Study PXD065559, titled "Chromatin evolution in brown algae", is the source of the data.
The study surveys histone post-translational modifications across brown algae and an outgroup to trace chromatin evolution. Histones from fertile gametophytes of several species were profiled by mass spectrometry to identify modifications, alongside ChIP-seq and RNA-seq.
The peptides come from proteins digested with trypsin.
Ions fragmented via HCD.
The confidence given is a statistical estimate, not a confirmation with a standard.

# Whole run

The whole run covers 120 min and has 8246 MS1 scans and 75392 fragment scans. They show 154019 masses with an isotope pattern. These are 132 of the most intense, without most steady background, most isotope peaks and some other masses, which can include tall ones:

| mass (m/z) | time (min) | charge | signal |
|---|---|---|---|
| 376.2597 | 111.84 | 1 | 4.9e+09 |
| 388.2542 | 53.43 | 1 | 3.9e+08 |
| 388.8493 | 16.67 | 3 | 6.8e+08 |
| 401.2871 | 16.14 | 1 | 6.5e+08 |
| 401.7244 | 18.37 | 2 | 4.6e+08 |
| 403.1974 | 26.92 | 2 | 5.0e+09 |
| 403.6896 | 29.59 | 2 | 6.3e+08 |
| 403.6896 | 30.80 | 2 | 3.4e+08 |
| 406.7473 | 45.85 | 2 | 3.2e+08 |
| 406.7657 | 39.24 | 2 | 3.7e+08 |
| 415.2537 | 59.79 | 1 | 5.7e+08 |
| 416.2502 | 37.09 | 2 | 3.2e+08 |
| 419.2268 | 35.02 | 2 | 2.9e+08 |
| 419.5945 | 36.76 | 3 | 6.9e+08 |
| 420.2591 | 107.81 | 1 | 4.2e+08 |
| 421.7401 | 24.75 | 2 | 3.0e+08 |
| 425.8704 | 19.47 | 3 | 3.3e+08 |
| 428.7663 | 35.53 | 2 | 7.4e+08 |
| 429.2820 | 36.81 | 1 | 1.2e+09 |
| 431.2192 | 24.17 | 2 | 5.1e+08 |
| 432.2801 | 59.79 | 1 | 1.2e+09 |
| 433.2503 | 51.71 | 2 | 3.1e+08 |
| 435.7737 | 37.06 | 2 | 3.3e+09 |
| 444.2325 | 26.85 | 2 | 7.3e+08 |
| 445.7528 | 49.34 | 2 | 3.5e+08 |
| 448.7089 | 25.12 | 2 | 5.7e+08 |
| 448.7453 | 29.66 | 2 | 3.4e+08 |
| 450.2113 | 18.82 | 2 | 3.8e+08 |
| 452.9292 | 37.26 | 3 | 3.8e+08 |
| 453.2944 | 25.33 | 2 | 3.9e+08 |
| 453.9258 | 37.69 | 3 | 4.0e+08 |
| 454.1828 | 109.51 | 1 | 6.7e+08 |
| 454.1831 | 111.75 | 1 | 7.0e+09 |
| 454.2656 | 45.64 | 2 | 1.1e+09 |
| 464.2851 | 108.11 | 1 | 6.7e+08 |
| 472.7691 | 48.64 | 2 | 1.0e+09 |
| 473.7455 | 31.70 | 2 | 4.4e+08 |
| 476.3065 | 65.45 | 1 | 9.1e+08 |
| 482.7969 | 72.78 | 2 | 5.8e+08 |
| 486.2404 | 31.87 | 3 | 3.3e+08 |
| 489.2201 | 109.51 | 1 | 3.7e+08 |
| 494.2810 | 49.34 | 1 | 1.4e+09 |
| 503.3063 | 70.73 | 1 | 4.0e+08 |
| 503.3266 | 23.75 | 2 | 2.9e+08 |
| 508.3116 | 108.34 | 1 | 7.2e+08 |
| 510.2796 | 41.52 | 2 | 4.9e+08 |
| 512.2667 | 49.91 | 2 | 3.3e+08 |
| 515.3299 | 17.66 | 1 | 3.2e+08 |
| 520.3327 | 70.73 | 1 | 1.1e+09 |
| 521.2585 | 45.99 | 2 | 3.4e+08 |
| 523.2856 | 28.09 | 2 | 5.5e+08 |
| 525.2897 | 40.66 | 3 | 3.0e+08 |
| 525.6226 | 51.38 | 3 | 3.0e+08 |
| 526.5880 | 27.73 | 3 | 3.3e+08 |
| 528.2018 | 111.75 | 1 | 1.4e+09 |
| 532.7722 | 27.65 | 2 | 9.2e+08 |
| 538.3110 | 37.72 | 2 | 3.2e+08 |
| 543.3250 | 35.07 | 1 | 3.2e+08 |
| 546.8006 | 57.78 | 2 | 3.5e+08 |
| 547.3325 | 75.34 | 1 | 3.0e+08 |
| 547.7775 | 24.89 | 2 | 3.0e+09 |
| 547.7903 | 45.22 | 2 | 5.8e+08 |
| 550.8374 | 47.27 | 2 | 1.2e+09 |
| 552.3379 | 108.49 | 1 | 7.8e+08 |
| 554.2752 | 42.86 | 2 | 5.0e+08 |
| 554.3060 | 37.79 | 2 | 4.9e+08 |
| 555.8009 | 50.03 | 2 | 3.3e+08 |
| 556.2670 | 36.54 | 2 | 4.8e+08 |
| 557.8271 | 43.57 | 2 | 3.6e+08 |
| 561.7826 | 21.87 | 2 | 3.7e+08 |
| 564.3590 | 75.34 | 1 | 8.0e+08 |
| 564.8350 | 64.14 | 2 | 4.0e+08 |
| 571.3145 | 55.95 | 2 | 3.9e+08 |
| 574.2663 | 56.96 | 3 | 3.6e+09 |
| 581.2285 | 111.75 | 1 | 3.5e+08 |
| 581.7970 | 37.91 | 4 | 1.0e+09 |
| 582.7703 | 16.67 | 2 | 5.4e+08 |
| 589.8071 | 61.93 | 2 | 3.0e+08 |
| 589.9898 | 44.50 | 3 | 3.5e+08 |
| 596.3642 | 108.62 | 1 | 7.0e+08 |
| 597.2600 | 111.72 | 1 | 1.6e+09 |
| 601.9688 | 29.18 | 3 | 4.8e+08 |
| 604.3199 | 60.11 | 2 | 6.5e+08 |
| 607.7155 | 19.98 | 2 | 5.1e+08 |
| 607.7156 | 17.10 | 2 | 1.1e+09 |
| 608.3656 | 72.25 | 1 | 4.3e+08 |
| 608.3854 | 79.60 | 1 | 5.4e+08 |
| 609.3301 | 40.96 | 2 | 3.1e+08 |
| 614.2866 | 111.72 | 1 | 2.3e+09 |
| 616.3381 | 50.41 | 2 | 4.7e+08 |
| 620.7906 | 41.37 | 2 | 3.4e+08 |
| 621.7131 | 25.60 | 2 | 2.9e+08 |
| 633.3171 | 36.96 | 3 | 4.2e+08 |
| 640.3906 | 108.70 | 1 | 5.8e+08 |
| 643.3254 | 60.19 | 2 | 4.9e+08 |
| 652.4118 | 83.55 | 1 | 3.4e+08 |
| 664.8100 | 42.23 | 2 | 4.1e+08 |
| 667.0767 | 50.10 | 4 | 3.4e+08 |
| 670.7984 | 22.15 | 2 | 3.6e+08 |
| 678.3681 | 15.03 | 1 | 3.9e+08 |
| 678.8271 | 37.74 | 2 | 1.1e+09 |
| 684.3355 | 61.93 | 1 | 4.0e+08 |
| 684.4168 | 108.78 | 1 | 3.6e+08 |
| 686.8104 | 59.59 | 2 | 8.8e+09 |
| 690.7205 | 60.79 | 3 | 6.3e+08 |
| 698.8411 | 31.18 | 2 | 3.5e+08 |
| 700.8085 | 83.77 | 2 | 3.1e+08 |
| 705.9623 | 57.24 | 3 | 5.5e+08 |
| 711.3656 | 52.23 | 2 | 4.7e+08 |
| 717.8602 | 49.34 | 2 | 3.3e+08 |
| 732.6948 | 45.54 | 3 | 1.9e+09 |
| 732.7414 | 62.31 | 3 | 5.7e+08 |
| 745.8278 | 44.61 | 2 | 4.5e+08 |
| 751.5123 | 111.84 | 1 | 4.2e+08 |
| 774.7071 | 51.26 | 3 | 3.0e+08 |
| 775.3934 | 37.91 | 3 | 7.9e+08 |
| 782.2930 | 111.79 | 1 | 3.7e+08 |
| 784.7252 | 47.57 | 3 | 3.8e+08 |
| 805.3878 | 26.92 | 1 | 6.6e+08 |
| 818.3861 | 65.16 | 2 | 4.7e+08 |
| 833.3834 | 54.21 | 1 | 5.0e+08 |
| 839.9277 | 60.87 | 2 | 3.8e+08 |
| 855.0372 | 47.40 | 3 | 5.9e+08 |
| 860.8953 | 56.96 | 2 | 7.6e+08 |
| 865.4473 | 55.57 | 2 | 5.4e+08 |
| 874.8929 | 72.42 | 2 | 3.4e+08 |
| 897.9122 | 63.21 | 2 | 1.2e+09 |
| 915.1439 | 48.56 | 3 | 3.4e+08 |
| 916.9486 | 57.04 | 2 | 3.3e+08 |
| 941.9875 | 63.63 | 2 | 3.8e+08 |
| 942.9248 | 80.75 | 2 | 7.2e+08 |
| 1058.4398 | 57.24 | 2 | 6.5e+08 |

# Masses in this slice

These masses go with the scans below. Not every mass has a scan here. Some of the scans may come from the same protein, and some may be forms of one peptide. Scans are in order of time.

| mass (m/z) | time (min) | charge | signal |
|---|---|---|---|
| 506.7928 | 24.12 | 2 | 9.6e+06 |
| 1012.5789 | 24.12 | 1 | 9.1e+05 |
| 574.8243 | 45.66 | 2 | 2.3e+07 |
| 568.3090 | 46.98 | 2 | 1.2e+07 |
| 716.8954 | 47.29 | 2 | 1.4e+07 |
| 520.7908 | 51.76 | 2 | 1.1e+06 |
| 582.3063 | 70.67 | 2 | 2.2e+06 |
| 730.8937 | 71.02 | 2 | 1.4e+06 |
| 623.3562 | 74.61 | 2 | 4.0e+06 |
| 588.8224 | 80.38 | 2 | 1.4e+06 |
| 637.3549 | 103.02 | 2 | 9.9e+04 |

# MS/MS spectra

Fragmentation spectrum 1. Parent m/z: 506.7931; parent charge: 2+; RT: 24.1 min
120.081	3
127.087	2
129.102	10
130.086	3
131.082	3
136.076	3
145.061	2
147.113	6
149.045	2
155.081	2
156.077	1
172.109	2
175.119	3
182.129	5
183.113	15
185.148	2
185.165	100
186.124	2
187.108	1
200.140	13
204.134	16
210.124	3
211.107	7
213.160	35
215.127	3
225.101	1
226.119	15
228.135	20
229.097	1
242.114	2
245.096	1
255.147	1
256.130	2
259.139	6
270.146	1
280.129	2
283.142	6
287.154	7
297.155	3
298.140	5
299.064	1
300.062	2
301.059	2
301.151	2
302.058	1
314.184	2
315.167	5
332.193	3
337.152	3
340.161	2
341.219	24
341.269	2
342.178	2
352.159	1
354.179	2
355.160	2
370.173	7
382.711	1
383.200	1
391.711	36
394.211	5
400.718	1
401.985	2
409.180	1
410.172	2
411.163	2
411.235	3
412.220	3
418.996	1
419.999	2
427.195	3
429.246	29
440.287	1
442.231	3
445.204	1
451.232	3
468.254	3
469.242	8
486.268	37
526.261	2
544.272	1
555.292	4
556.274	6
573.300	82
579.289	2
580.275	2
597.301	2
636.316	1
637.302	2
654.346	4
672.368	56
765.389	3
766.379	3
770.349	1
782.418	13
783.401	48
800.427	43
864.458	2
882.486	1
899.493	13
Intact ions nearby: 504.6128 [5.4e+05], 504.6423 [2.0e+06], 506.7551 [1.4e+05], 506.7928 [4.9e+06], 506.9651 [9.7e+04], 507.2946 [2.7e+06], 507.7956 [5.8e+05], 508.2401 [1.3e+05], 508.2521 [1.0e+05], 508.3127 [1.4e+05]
Ion assignments: 147.113 (y1 +K) | 204.134 (y2 +G) | 332.193 (y3 +Q) | 429.246 (y4 +P) | 486.268 (y5 +G) | 573.300 (y6 +S) | 287.154 (y6++) | 672.368 (y7 +V) | 800.427 (y8 +Q) | 400.718 (y8++) | 899.493 (y9 +V) | 213.160 (b2 +IV) | 341.219 (b3 +Q) | 440.287 (b4 +V) | 129.102 (y1-H2O) | 130.086 (y1-NH3) | 186.124 (y2-H2O) | 187.108 (y2-NH3) | 314.184 (y3-H2O) | 315.167 (y3-NH3) | 411.235 (y4-H2O) | 412.220 (y4-NH3) | 469.242 (y5-NH3) | 555.292 (y6-H2O) | 556.274 (y6-NH3) | 782.418 (y8-H2O) | 783.401 (y8-NH3) | 391.711 (y8-H2O++) | 185.165 (a2) | 127.087 (int(GP-CO)) | 145.061 (int(SG)) | 155.081 (int(GP)) | 200.140 (int(VQ-CO)) | 226.119 (int(PQ)) | 228.135 (int(VQ)) | 242.114 (int(SGP)) | 283.142 (int(GPQ)) | 340.161 (int(GPQG)) | 370.173 (int(SGPQ))
Call: IVQVSGPQGK - 0.99
Source protein: Large ribosomal subunit protein uL6c (rpl6, A0A6B7IKA3, Scytosiphon promiscuus)

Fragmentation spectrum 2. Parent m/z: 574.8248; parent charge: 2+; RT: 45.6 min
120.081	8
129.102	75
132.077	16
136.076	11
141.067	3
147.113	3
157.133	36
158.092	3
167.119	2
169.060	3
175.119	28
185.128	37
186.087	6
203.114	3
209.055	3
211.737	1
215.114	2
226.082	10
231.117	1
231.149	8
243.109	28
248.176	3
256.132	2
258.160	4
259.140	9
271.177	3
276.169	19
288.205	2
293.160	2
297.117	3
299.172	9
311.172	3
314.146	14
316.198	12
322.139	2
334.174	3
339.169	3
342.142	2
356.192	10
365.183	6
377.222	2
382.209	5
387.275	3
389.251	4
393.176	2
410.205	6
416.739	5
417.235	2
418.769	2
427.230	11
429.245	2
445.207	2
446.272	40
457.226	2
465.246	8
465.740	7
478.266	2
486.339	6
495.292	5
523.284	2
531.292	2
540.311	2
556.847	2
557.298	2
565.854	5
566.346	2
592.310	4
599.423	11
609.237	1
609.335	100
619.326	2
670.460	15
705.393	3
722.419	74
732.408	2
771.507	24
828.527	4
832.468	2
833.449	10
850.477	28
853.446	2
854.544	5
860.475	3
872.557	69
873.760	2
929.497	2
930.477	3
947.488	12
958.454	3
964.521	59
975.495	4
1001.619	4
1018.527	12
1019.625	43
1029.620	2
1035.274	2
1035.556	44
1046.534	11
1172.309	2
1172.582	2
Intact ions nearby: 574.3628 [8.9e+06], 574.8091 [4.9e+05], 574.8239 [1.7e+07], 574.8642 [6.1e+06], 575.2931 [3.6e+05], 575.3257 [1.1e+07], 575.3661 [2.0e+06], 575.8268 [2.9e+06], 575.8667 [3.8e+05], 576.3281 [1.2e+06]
Ion assignments: 175.119 (y1 +R) | 276.169 (y2 +T) | 389.251 (y3 +L) | 446.272 (y4 +G) | 609.335 (y5 +Y) | 722.419 (y6 +L) | 850.477 (y7 +Q) | 964.521 (y8 +N) | 1035.556 (y9 +A) | 185.128 (b2 +IA) | 299.172 (b3 +N) | 427.230 (b4 +Q) | 540.311 (b5 +L) | 158.092 (y1-NH3) | 259.140 (y2-NH3) | 429.245 (y4-NH3) | 592.310 (y5-NH3) | 705.393 (y6-NH3) | 832.468 (y7-H2O) | 833.449 (y7-NH3) | 416.739 (y7-H2O++) | 947.488 (y8-NH3) | 1018.527 (y9-NH3) | 167.119 (b2-H2O) | 410.205 (b4-NH3) | 523.284 (b5-NH3) | 157.133 (a2) | 271.177 (a3) | 186.087 (int(AN)) | 215.114 (int(NQ-CO)) | 243.109 (int(NQ)) | 314.146 (int(ANQ)) | 334.174 (int(LYG)) | 356.192 (int(NQL)) | 136.076 (imm(Y))
Call: IANQLYGLTR - 0.99
Source protein: Large ribosomal subunit protein uL6c (rpl6, A0A6B7IKA3, Scytosiphon promiscuus)

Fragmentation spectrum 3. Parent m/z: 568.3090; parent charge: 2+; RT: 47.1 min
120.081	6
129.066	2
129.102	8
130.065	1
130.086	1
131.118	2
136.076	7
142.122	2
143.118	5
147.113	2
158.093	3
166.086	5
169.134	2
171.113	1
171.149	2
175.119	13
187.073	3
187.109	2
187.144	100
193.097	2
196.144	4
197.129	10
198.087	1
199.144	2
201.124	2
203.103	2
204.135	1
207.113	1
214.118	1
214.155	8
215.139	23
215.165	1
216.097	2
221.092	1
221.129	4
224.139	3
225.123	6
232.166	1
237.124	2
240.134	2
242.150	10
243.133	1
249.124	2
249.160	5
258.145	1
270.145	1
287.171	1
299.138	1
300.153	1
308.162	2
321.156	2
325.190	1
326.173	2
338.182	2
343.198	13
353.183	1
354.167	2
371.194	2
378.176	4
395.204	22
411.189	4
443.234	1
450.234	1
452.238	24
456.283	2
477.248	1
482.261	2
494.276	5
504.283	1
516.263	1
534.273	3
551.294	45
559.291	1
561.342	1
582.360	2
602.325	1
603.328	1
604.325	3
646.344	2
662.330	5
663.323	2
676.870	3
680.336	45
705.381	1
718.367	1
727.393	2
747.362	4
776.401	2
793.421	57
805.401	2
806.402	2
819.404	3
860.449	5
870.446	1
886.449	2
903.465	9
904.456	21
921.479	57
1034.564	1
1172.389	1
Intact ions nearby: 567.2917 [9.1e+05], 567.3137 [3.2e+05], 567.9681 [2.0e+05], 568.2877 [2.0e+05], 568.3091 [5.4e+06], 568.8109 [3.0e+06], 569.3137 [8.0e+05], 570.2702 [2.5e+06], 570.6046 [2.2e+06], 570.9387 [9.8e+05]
Ion assignments: 175.119 (y1 +R) | 338.182 (y2 +Y) | 395.204 (y3 +G) | 494.276 (y4 +V) | 551.294 (y5 +G) | 680.336 (y6 +E) | 793.421 (y7 +L) | 921.479 (y8 +Q) | 1034.564 (y9 +L) | 215.139 (b2 +TL) | 343.198 (b3 +Q) | 456.283 (b4 +L) | 158.093 (y1-NH3) | 321.156 (y2-NH3) | 378.176 (y3-NH3) | 477.248 (y4-NH3) | 662.330 (y6-H2O) | 776.401 (y7-NH3) | 903.465 (y8-H2O) | 904.456 (y8-NH3) | 452.238 (y8-H2O++) | 197.129 (b2-H2O) | 325.190 (b3-H2O) | 326.173 (b3-NH3) | 187.144 (a2) | 187.073 (int(EG)) | 193.097 (int(GY-CO)) | 214.118 (int(GVG)) | 214.155 (int(LQ-CO)) | 221.092 (int(GY)) | 225.123 (int(LE-H2O)) | 242.150 (int(LQ)) | 243.133 (int(LE)) | 300.153 (int(LEG)) | 353.183 (int(QLE-H2O)) | 371.194 (int(QLE)) | 136.076 (imm(Y))
Call: TLQLEGVGYR - 0.99
Source protein: Large ribosomal subunit protein uL6c (rpl6, A0A6B7IKA3, Scytosiphon promiscuus)

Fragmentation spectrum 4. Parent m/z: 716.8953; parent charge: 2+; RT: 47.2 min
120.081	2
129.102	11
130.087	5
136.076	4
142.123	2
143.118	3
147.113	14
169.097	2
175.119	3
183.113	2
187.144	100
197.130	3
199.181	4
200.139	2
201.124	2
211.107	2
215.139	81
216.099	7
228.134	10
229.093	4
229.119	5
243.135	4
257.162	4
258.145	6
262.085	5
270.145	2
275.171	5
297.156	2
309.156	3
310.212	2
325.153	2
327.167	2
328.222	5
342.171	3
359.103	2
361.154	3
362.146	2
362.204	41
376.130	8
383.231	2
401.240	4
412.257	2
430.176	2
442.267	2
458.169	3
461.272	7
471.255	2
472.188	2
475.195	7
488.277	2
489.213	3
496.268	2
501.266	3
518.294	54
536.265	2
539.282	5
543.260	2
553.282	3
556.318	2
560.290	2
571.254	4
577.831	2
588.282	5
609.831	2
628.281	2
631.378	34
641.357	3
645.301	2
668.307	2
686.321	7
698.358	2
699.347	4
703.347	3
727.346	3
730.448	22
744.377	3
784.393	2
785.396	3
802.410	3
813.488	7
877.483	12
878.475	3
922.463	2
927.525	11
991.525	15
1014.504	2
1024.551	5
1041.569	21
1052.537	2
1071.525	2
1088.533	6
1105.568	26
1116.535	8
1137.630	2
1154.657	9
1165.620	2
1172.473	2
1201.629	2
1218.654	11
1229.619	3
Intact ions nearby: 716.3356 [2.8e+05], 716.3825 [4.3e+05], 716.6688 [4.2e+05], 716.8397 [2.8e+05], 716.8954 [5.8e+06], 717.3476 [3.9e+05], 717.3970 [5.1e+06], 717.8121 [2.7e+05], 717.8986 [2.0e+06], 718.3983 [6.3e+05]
Ion assignments: 147.113 (y1 +K) | 275.171 (y2 +Q) | 362.204 (y3 +S) | 461.272 (y4 +V) | 518.294 (y5 +G) | 631.378 (y6 +I) | 730.448 (y7 +V) | 877.483 (y8 +M[+15.9949]) | 991.525 (y9 +N) | 496.268 (y9++) | 1105.568 (y10 +N) | 1218.654 (y11 +I) | 609.831 (y11++) | 215.139 (b2 +TL) | 328.222 (b3 +I) | 442.267 (b4 +N) | 703.347 (b6 +NM[+15.9949]) | 802.410 (b7 +V) | 129.102 (y1-H2O) | 130.087 (y1-NH3) | 257.162 (y2-H2O) | 258.145 (y2-NH3) | 501.266 (y5-NH3) | 813.488 (y8-CH4SO) | 927.525 (y9-CH4SO) | 1041.569 (y10-CH4SO) | 1088.533 (y10-NH3) | 1154.657 (y11-CH4SO) | 1201.629 (y11-NH3) | 577.831 (y11-CH4SO++) | 197.130 (b2-H2O) | 310.212 (b3-H2O) | 539.282 (b5-NH3) | 686.321 (b6-NH3) | 187.144 (a2) | 200.139 (int(IN-CO)) | 216.099 (int(SQ)) | 228.134 (int(IN)) | 229.093 (int(NN)) | 262.085 (int(NM[+15.9949])) | 361.154 (int(NM[+15.9949]V)) | 376.130 (int(NNM[+15.9949])) | 475.195 (int(NNM[+15.9949]V)) | 489.213 (int(INNM[+15.9949]))
Call: TLINNM[+15.9949]VIGVSQK - 0.99
Source protein: Large ribosomal subunit protein uL6c (rpl6, A0A6B7IKA3, Scytosiphon promiscuus)

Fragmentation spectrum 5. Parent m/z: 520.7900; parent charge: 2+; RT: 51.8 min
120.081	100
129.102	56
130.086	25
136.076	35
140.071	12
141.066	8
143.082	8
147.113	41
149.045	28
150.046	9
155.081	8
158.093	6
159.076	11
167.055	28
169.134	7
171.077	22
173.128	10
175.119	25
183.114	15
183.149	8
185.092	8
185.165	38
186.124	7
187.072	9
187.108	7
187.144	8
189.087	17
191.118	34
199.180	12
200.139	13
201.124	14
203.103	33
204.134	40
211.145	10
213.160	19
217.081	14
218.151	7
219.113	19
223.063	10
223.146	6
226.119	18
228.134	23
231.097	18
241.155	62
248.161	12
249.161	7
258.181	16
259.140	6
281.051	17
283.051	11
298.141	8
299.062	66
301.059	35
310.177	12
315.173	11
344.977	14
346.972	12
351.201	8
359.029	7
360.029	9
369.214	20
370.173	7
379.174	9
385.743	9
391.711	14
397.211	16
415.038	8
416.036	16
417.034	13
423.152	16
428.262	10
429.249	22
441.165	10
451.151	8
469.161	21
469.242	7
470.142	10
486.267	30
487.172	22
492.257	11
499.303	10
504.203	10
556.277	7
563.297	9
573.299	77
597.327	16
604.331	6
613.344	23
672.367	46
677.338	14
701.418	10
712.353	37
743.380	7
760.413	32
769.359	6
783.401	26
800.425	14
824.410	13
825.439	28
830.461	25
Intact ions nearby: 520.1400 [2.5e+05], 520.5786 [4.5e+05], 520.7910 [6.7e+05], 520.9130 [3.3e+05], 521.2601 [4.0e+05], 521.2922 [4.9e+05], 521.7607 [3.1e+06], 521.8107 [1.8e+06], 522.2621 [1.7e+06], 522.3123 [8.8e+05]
Against scan 1, this peptide measures about 27.99 Da heavier. The peaks in common include that scan's y1, y2, y4, y5, y6, y7 and y8. Shifted by that mass: scan 1's b2 to 241.155, b3 to 369.214.
Ion assignments: 147.113 (y1 +K) | 204.134 (y2 +G) | 429.249 (y4 +PQ) | 486.267 (y5 +G) | 573.299 (y6 +S) | 672.367 (y7 +V) | 800.425 (y8 +Q) | 241.155 (b2 +[+27.9949]-IV) | 369.214 (b3 +Q) | 129.102 (y1-H2O) | 130.086 (y1-NH3) | 186.124 (y2-H2O) | 187.108 (y2-NH3) | 469.242 (y5-NH3) | 556.277 (y6-NH3) | 783.401 (y8-NH3) | 391.711 (y8-H2O++) | 223.146 (b2-H2O) | 351.201 (b3-H2O) | 213.160 (a2) | 370.173 (int(SGPQ))
Call: [+27.9949]-IVQVSGPQGK - 0.85 or other - 0.15
Source protein: Large ribosomal subunit protein uL6c (rpl6, A0A6B7IKA3, Scytosiphon promiscuus)

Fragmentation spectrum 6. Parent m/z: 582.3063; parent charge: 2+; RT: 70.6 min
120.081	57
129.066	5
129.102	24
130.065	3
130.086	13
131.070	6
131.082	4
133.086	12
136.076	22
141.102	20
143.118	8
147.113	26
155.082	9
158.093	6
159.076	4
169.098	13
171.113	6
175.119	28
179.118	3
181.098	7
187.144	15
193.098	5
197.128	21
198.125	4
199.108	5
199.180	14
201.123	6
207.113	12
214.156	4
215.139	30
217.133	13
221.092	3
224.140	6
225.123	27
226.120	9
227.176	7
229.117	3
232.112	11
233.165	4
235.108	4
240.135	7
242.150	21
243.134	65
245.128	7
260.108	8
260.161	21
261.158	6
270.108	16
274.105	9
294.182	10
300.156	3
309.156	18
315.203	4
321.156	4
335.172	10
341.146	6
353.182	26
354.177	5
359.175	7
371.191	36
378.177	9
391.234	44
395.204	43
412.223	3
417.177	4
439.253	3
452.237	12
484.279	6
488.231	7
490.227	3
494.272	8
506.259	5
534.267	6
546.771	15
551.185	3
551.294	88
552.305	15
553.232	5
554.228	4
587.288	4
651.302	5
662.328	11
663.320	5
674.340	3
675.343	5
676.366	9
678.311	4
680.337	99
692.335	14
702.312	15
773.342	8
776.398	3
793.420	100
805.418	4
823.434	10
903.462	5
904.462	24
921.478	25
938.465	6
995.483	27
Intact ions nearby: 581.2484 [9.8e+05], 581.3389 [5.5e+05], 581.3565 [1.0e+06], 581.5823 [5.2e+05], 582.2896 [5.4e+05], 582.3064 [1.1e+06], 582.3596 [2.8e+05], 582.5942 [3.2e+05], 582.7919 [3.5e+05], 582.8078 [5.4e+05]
Against scan 3, this peptide measures about 27.99 Da heavier. Recurring here: scan 3's y1, y3, y4, y5, y6, y7 and y8. Shifted by that mass: that scan's b2 to 243.134, b3 to 371.191, b4 to 484.279.
Ion assignments: 175.119 (y1 +R) | 395.204 (y3 +GY) | 494.272 (y4 +V) | 551.294 (y5 +G) | 680.337 (y6 +E) | 793.420 (y7 +L) | 921.478 (y8 +Q) | 243.134 (b2 +[+27.9949]-TL) | 371.191 (b3 +Q) | 484.279 (b4 +L) | 158.093 (y1-NH3) | 321.156 (y2-NH3) | 378.177 (y3-NH3) | 534.267 (y5-NH3) | 662.328 (y6-H2O) | 776.398 (y7-NH3) | 903.462 (y8-H2O) | 452.237 (y8-H2O++) | 225.123 (b2-H2O) | 353.182 (b3-H2O) | 215.139 (a2) | 193.098 (int(GY-CO)) | 214.156 (int(LQ-CO)) | 221.092 (int(GY)) | 242.150 (int(LQ)) | 300.156 (int(LEG)) | 136.076 (imm(Y))
Call: [+27.9949]-TLQLEGVGYR - 0.75 or T[+27.9949]LQLEGVGYR - 0.10 or other - 0.15
Source protein: Large ribosomal subunit protein uL6c (rpl6, A0A6B7IKA3, Scytosiphon promiscuus)

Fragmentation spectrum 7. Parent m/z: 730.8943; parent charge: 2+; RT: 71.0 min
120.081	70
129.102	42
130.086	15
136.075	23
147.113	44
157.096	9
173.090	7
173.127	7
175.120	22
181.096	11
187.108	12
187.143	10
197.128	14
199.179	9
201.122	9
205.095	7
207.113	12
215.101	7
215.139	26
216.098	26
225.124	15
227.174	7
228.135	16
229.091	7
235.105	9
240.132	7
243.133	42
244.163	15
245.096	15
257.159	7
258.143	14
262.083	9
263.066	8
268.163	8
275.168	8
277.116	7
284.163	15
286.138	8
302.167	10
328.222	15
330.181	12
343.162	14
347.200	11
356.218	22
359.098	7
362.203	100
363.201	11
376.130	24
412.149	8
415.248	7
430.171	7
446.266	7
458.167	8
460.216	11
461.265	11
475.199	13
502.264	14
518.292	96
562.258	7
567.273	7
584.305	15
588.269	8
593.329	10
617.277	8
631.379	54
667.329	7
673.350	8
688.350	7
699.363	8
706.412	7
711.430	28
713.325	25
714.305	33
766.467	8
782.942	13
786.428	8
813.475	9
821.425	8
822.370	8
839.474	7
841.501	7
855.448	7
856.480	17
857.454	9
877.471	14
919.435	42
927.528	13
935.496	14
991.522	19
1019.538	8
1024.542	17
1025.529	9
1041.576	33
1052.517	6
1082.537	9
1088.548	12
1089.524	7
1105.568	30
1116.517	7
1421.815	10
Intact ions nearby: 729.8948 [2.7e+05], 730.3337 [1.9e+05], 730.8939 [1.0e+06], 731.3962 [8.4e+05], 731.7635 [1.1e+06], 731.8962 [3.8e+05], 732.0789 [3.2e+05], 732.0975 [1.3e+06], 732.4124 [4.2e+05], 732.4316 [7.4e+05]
Relative to scan 4, this peptide measures about 28.00 Da heavier. Recurring here: scan 4's y2, y3, y4, y5, y6, y8, y9 and y10. Shifted by that mass: that scan's b2 to 243.133, b3 to 356.218.
Ion assignments: 147.113 (y1 +K) | 275.168 (y2 +Q) | 362.203 (y3 +S) | 461.265 (y4 +V) | 518.292 (y5 +G) | 631.379 (y6 +I) | 877.471 (y8 +M[+15.9949]V) | 991.522 (y9 +N) | 1105.568 (y10 +N) | 243.133 (b2 +[+27.9949]-TL) | 356.218 (b3 +I) | 584.305 (b5 +NN) | 129.102 (y1-H2O) | 130.086 (y1-NH3) | 257.159 (y2-H2O) | 258.143 (y2-NH3) | 927.528 (y9-CH4SO) | 1088.548 (y10-NH3) | 225.124 (b2-H2O) | 567.273 (b5-NH3) | 713.325 (b6-H2O) | 714.305 (b6-NH3) | 1082.537 (b10-NH3) | 215.139 (a2) | 328.222 (a3) | 376.130 (int(NNM[+15.9949])) | 475.199 (int(NNM[+15.9949]V))
Call: [+27.9949]-TLINNM[+15.9949]VIGVSQK - 0.80 or T[+27.9949]LINNM[+15.9949]VIGVSQK - 0.05 or other - 0.15
Source protein: Large ribosomal subunit protein uL6c (rpl6, A0A6B7IKA3, Scytosiphon promiscuus)

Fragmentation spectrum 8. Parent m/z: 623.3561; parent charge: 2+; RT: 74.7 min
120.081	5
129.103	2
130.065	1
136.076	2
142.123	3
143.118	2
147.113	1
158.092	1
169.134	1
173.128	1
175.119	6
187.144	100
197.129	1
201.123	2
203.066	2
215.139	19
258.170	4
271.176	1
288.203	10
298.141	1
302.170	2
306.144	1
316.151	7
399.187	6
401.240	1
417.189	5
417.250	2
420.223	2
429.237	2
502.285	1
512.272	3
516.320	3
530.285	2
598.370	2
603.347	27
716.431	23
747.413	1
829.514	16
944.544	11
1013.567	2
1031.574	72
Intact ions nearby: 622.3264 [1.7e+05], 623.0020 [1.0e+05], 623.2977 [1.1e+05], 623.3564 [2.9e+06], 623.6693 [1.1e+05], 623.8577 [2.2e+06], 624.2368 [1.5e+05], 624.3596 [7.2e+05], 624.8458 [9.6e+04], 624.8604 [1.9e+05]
Ion assignments: 175.119 (y1 +R) | 288.203 (y2 +L) | 417.250 (y3 +E) | 603.347 (y5 +SV) | 716.431 (y6 +I) | 829.514 (y7 +L) | 944.544 (y8 +D) | 1031.574 (y9 +S) | 215.139 (b2 +TI) | 302.170 (b3 +S) | 530.285 (b5 +DL) | 158.092 (y1-NH3) | 271.176 (y2-NH3) | 1013.567 (y9-H2O) | 197.129 (b2-H2O) | 399.187 (b4-H2O) | 512.272 (b5-H2O) | 187.144 (a2) | 502.285 (a5) | 173.128 (int(IS-CO)) | 201.123 (int(IS)) | 203.066 (int(SD)) | 298.141 (int(ISD-H2O)) | 316.151 (int(ISD)) | 429.237 (int(ISDL))
Call: TISDLISVELR - 0.99
Source protein: Large ribosomal subunit protein uL6c (rpl6, A0A6B7IKA3, Scytosiphon promiscuus)

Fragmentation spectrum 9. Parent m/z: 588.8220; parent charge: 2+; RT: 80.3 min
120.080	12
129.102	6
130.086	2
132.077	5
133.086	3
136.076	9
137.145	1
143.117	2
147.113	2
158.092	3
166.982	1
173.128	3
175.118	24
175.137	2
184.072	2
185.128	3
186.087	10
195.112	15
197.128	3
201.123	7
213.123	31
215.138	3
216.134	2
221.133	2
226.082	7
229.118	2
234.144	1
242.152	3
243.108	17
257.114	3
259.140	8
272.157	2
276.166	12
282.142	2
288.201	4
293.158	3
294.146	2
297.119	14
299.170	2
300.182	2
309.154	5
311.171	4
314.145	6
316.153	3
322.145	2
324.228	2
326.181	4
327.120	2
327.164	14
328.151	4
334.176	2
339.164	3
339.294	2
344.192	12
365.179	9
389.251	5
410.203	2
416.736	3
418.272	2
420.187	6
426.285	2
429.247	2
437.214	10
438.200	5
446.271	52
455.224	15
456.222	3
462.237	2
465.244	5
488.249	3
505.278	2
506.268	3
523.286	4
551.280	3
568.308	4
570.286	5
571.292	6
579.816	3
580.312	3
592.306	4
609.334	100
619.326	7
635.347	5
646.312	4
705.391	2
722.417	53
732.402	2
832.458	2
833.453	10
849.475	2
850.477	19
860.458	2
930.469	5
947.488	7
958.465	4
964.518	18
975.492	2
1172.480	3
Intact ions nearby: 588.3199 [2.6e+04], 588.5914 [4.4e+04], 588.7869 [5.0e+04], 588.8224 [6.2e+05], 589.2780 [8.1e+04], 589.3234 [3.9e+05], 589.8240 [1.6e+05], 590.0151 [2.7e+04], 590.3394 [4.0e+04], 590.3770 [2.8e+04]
Against scan 2, the neutral mass is about 27.99 Da heavier. The peaks in common include that scan's y1, y2, y3, y4, y5, y6, y7 and y8. Shifted by that mass: that scan's b2 to 213.123, b3 to 327.164, b4 to 455.224, b5 to 568.308.
Ion assignments: 175.118 (y1 +R) | 276.166 (y2 +T) | 389.251 (y3 +L) | 446.271 (y4 +G) | 609.334 (y5 +Y) | 722.417 (y6 +L) | 850.477 (y7 +Q) | 964.518 (y8 +N) | 213.123 (b2 +[+27.9949]-IA) | 327.164 (b3 +N) | 455.224 (b4 +Q) | 568.308 (b5 +L) | 158.092 (y1-NH3) | 259.140 (y2-NH3) | 429.247 (y4-NH3) | 592.306 (y5-NH3) | 705.391 (y6-NH3) | 832.458 (y7-H2O) | 833.453 (y7-NH3) | 416.736 (y7-H2O++) | 947.488 (y8-NH3) | 195.112 (b2-H2O) | 309.154 (b3-H2O) | 437.214 (b4-H2O) | 438.200 (b4-NH3) | 551.280 (b5-NH3) | 185.128 (a2) | 299.170 (a3) | 579.816 (precursor-H2O++) | 580.312 (precursor-NH3++) | 186.087 (int(AN)) | 197.128 (int(LT-H2O)) | 215.138 (int(LT)) | 243.108 (int(NQ)) | 272.157 (int(GLT)) | 314.145 (int(ANQ)) | 334.176 (int(LYG)) | 462.237 (int(QLYG)) | 136.076 (imm(Y))
Call: [+27.9949]-IANQLYGLTR - 0.80 or other - 0.20
Source protein: Large ribosomal subunit protein uL6c (rpl6, A0A6B7IKA3, Scytosiphon promiscuus), if the peptide is right

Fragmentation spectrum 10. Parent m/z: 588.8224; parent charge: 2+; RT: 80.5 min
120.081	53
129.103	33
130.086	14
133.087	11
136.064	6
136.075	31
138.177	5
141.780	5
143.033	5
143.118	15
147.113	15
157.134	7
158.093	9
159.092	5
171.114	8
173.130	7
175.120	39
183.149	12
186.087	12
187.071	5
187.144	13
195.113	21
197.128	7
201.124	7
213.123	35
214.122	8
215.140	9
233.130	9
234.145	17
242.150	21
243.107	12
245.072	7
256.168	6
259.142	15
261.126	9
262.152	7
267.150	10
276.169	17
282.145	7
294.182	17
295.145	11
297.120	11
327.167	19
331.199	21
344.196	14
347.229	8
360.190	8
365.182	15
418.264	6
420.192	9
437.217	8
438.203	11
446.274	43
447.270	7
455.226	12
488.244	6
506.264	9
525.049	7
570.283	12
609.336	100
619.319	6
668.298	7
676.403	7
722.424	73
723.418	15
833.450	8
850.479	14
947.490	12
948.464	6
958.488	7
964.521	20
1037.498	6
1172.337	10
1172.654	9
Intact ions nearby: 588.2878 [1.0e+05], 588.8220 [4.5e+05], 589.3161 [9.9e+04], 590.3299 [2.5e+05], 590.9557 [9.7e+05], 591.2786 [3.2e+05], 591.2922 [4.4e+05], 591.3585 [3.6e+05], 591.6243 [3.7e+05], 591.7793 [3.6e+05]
Relative to scan 2, this peptide measures about 28.00 Da heavier. Shared peaks include that scan's y1, y2, y4, y5, y6, y7 and y8. Shifted by that mass: scan 2's b2 to 213.123, b3 to 327.167, b4 to 455.226.
Ion assignments: 175.120 (y1 +R) | 276.169 (y2 +T) | 446.274 (y4 +GL) | 609.336 (y5 +Y) | 722.424 (y6 +L) | 850.479 (y7 +Q) | 964.521 (y8 +N) | 213.123 (b2 +[+27.9949]-IA) | 327.167 (b3 +N) | 455.226 (b4 +Q) | 158.093 (y1-NH3) | 259.142 (y2-NH3) | 833.450 (y7-NH3) | 947.490 (y8-NH3) | 195.113 (b2-H2O) | 437.217 (b4-H2O) | 438.203 (b4-NH3) | 143.118 (int(GL-CO)) | 171.114 (int(GL)) | 186.087 (int(AN)) | 187.144 (int(LT-CO)) | 197.128 (int(LT-H2O)) | 215.140 (int(LT)) | 242.150 (int(QL)) | 243.107 (int(NQ)) | 136.075 (imm(Y))
Call: [+27.9949]-IANQLYGLTR - 0.80 or other - 0.20
Source protein: Large ribosomal subunit protein uL6c (rpl6, A0A6B7IKA3, Scytosiphon promiscuus), if the peptide is right

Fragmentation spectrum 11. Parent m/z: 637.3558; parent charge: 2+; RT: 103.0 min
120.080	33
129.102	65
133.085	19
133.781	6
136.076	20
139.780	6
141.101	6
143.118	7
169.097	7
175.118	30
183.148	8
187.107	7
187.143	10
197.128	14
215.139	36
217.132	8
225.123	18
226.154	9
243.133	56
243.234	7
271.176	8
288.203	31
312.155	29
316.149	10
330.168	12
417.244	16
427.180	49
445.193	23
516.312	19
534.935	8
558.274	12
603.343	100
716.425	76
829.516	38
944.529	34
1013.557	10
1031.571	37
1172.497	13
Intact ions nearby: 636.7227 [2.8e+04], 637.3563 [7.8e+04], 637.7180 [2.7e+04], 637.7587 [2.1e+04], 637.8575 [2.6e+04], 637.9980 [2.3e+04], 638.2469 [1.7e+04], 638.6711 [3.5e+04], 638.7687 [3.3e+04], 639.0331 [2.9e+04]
Compared with scan 8, this peptide measures about 28.00 Da heavier. Shared peaks include that scan's y1, y2, y3, y5, y6, y7, y8 and y9. Shifted by that mass: scan 8's b2 to 243.133, b3 to 330.168, b5 to 558.274.
Ion assignments: 175.118 (y1 +R) | 288.203 (y2 +L) | 417.244 (y3 +E) | 516.312 (y4 +V) | 603.343 (y5 +S) | 716.425 (y6 +I) | 829.516 (y7 +L) | 944.529 (y8 +D) | 1031.571 (y9 +S) | 243.133 (b2 +[+27.9949]-TI) | 330.168 (b3 +S) | 445.193 (b4 +D) | 558.274 (b5 +L) | 271.176 (y2-NH3) | 1013.557 (y9-H2O) | 225.123 (b2-H2O) | 312.155 (b3-H2O) | 427.180 (b4-H2O) | 215.139 (a2) | 169.097 (int(SV-H2O)) | 187.107 (int(SV)) | 316.149 (int(ISD))
Call: [+27.9949]-TISDLISVELR - 0.85 or other - 0.15
Source protein: Large ribosomal subunit protein uL6c (rpl6, A0A6B7IKA3, Scytosiphon promiscuus)

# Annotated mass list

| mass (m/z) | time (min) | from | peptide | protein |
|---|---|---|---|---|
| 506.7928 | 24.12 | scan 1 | IVQVSGPQGK | rpl6 |
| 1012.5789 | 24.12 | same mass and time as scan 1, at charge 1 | IVQVSGPQGK | rpl6 |
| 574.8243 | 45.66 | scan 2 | IANQLYGLTR | rpl6 |
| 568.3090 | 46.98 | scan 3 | TLQLEGVGYR | rpl6 |
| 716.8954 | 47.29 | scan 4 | TLINNM[+15.9949]VIGVSQK | rpl6 |
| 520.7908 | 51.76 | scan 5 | [+27.9949]-IVQVSGPQGK | rpl6 |
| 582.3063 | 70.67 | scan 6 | [+27.9949]-TLQLEGVGYR (site uncertain) | rpl6 |
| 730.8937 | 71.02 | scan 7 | [+27.9949]-TLINNM[+15.9949]VIGVSQK (site uncertain) | rpl6 |
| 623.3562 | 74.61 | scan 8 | TISDLISVELR | rpl6 |
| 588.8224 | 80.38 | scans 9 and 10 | [+27.9949]-IANQLYGLTR (uncertain) | rpl6, if the peptide is right |
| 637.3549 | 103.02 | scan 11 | [+27.9949]-TISDLISVELR | rpl6 |

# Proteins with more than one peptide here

- Scans 1, 2, 3, 4, 5, 6, 7, 8 and 11: 5 peptides of Large ribosomal subunit protein uL6c (rpl6, A0A6B7IKA3, Scytosiphon promiscuus). These scans cover residues 23-32, 36-46, 60-82 and 86-95 of its 178 residues. Scans 9 and 10 may belong here too.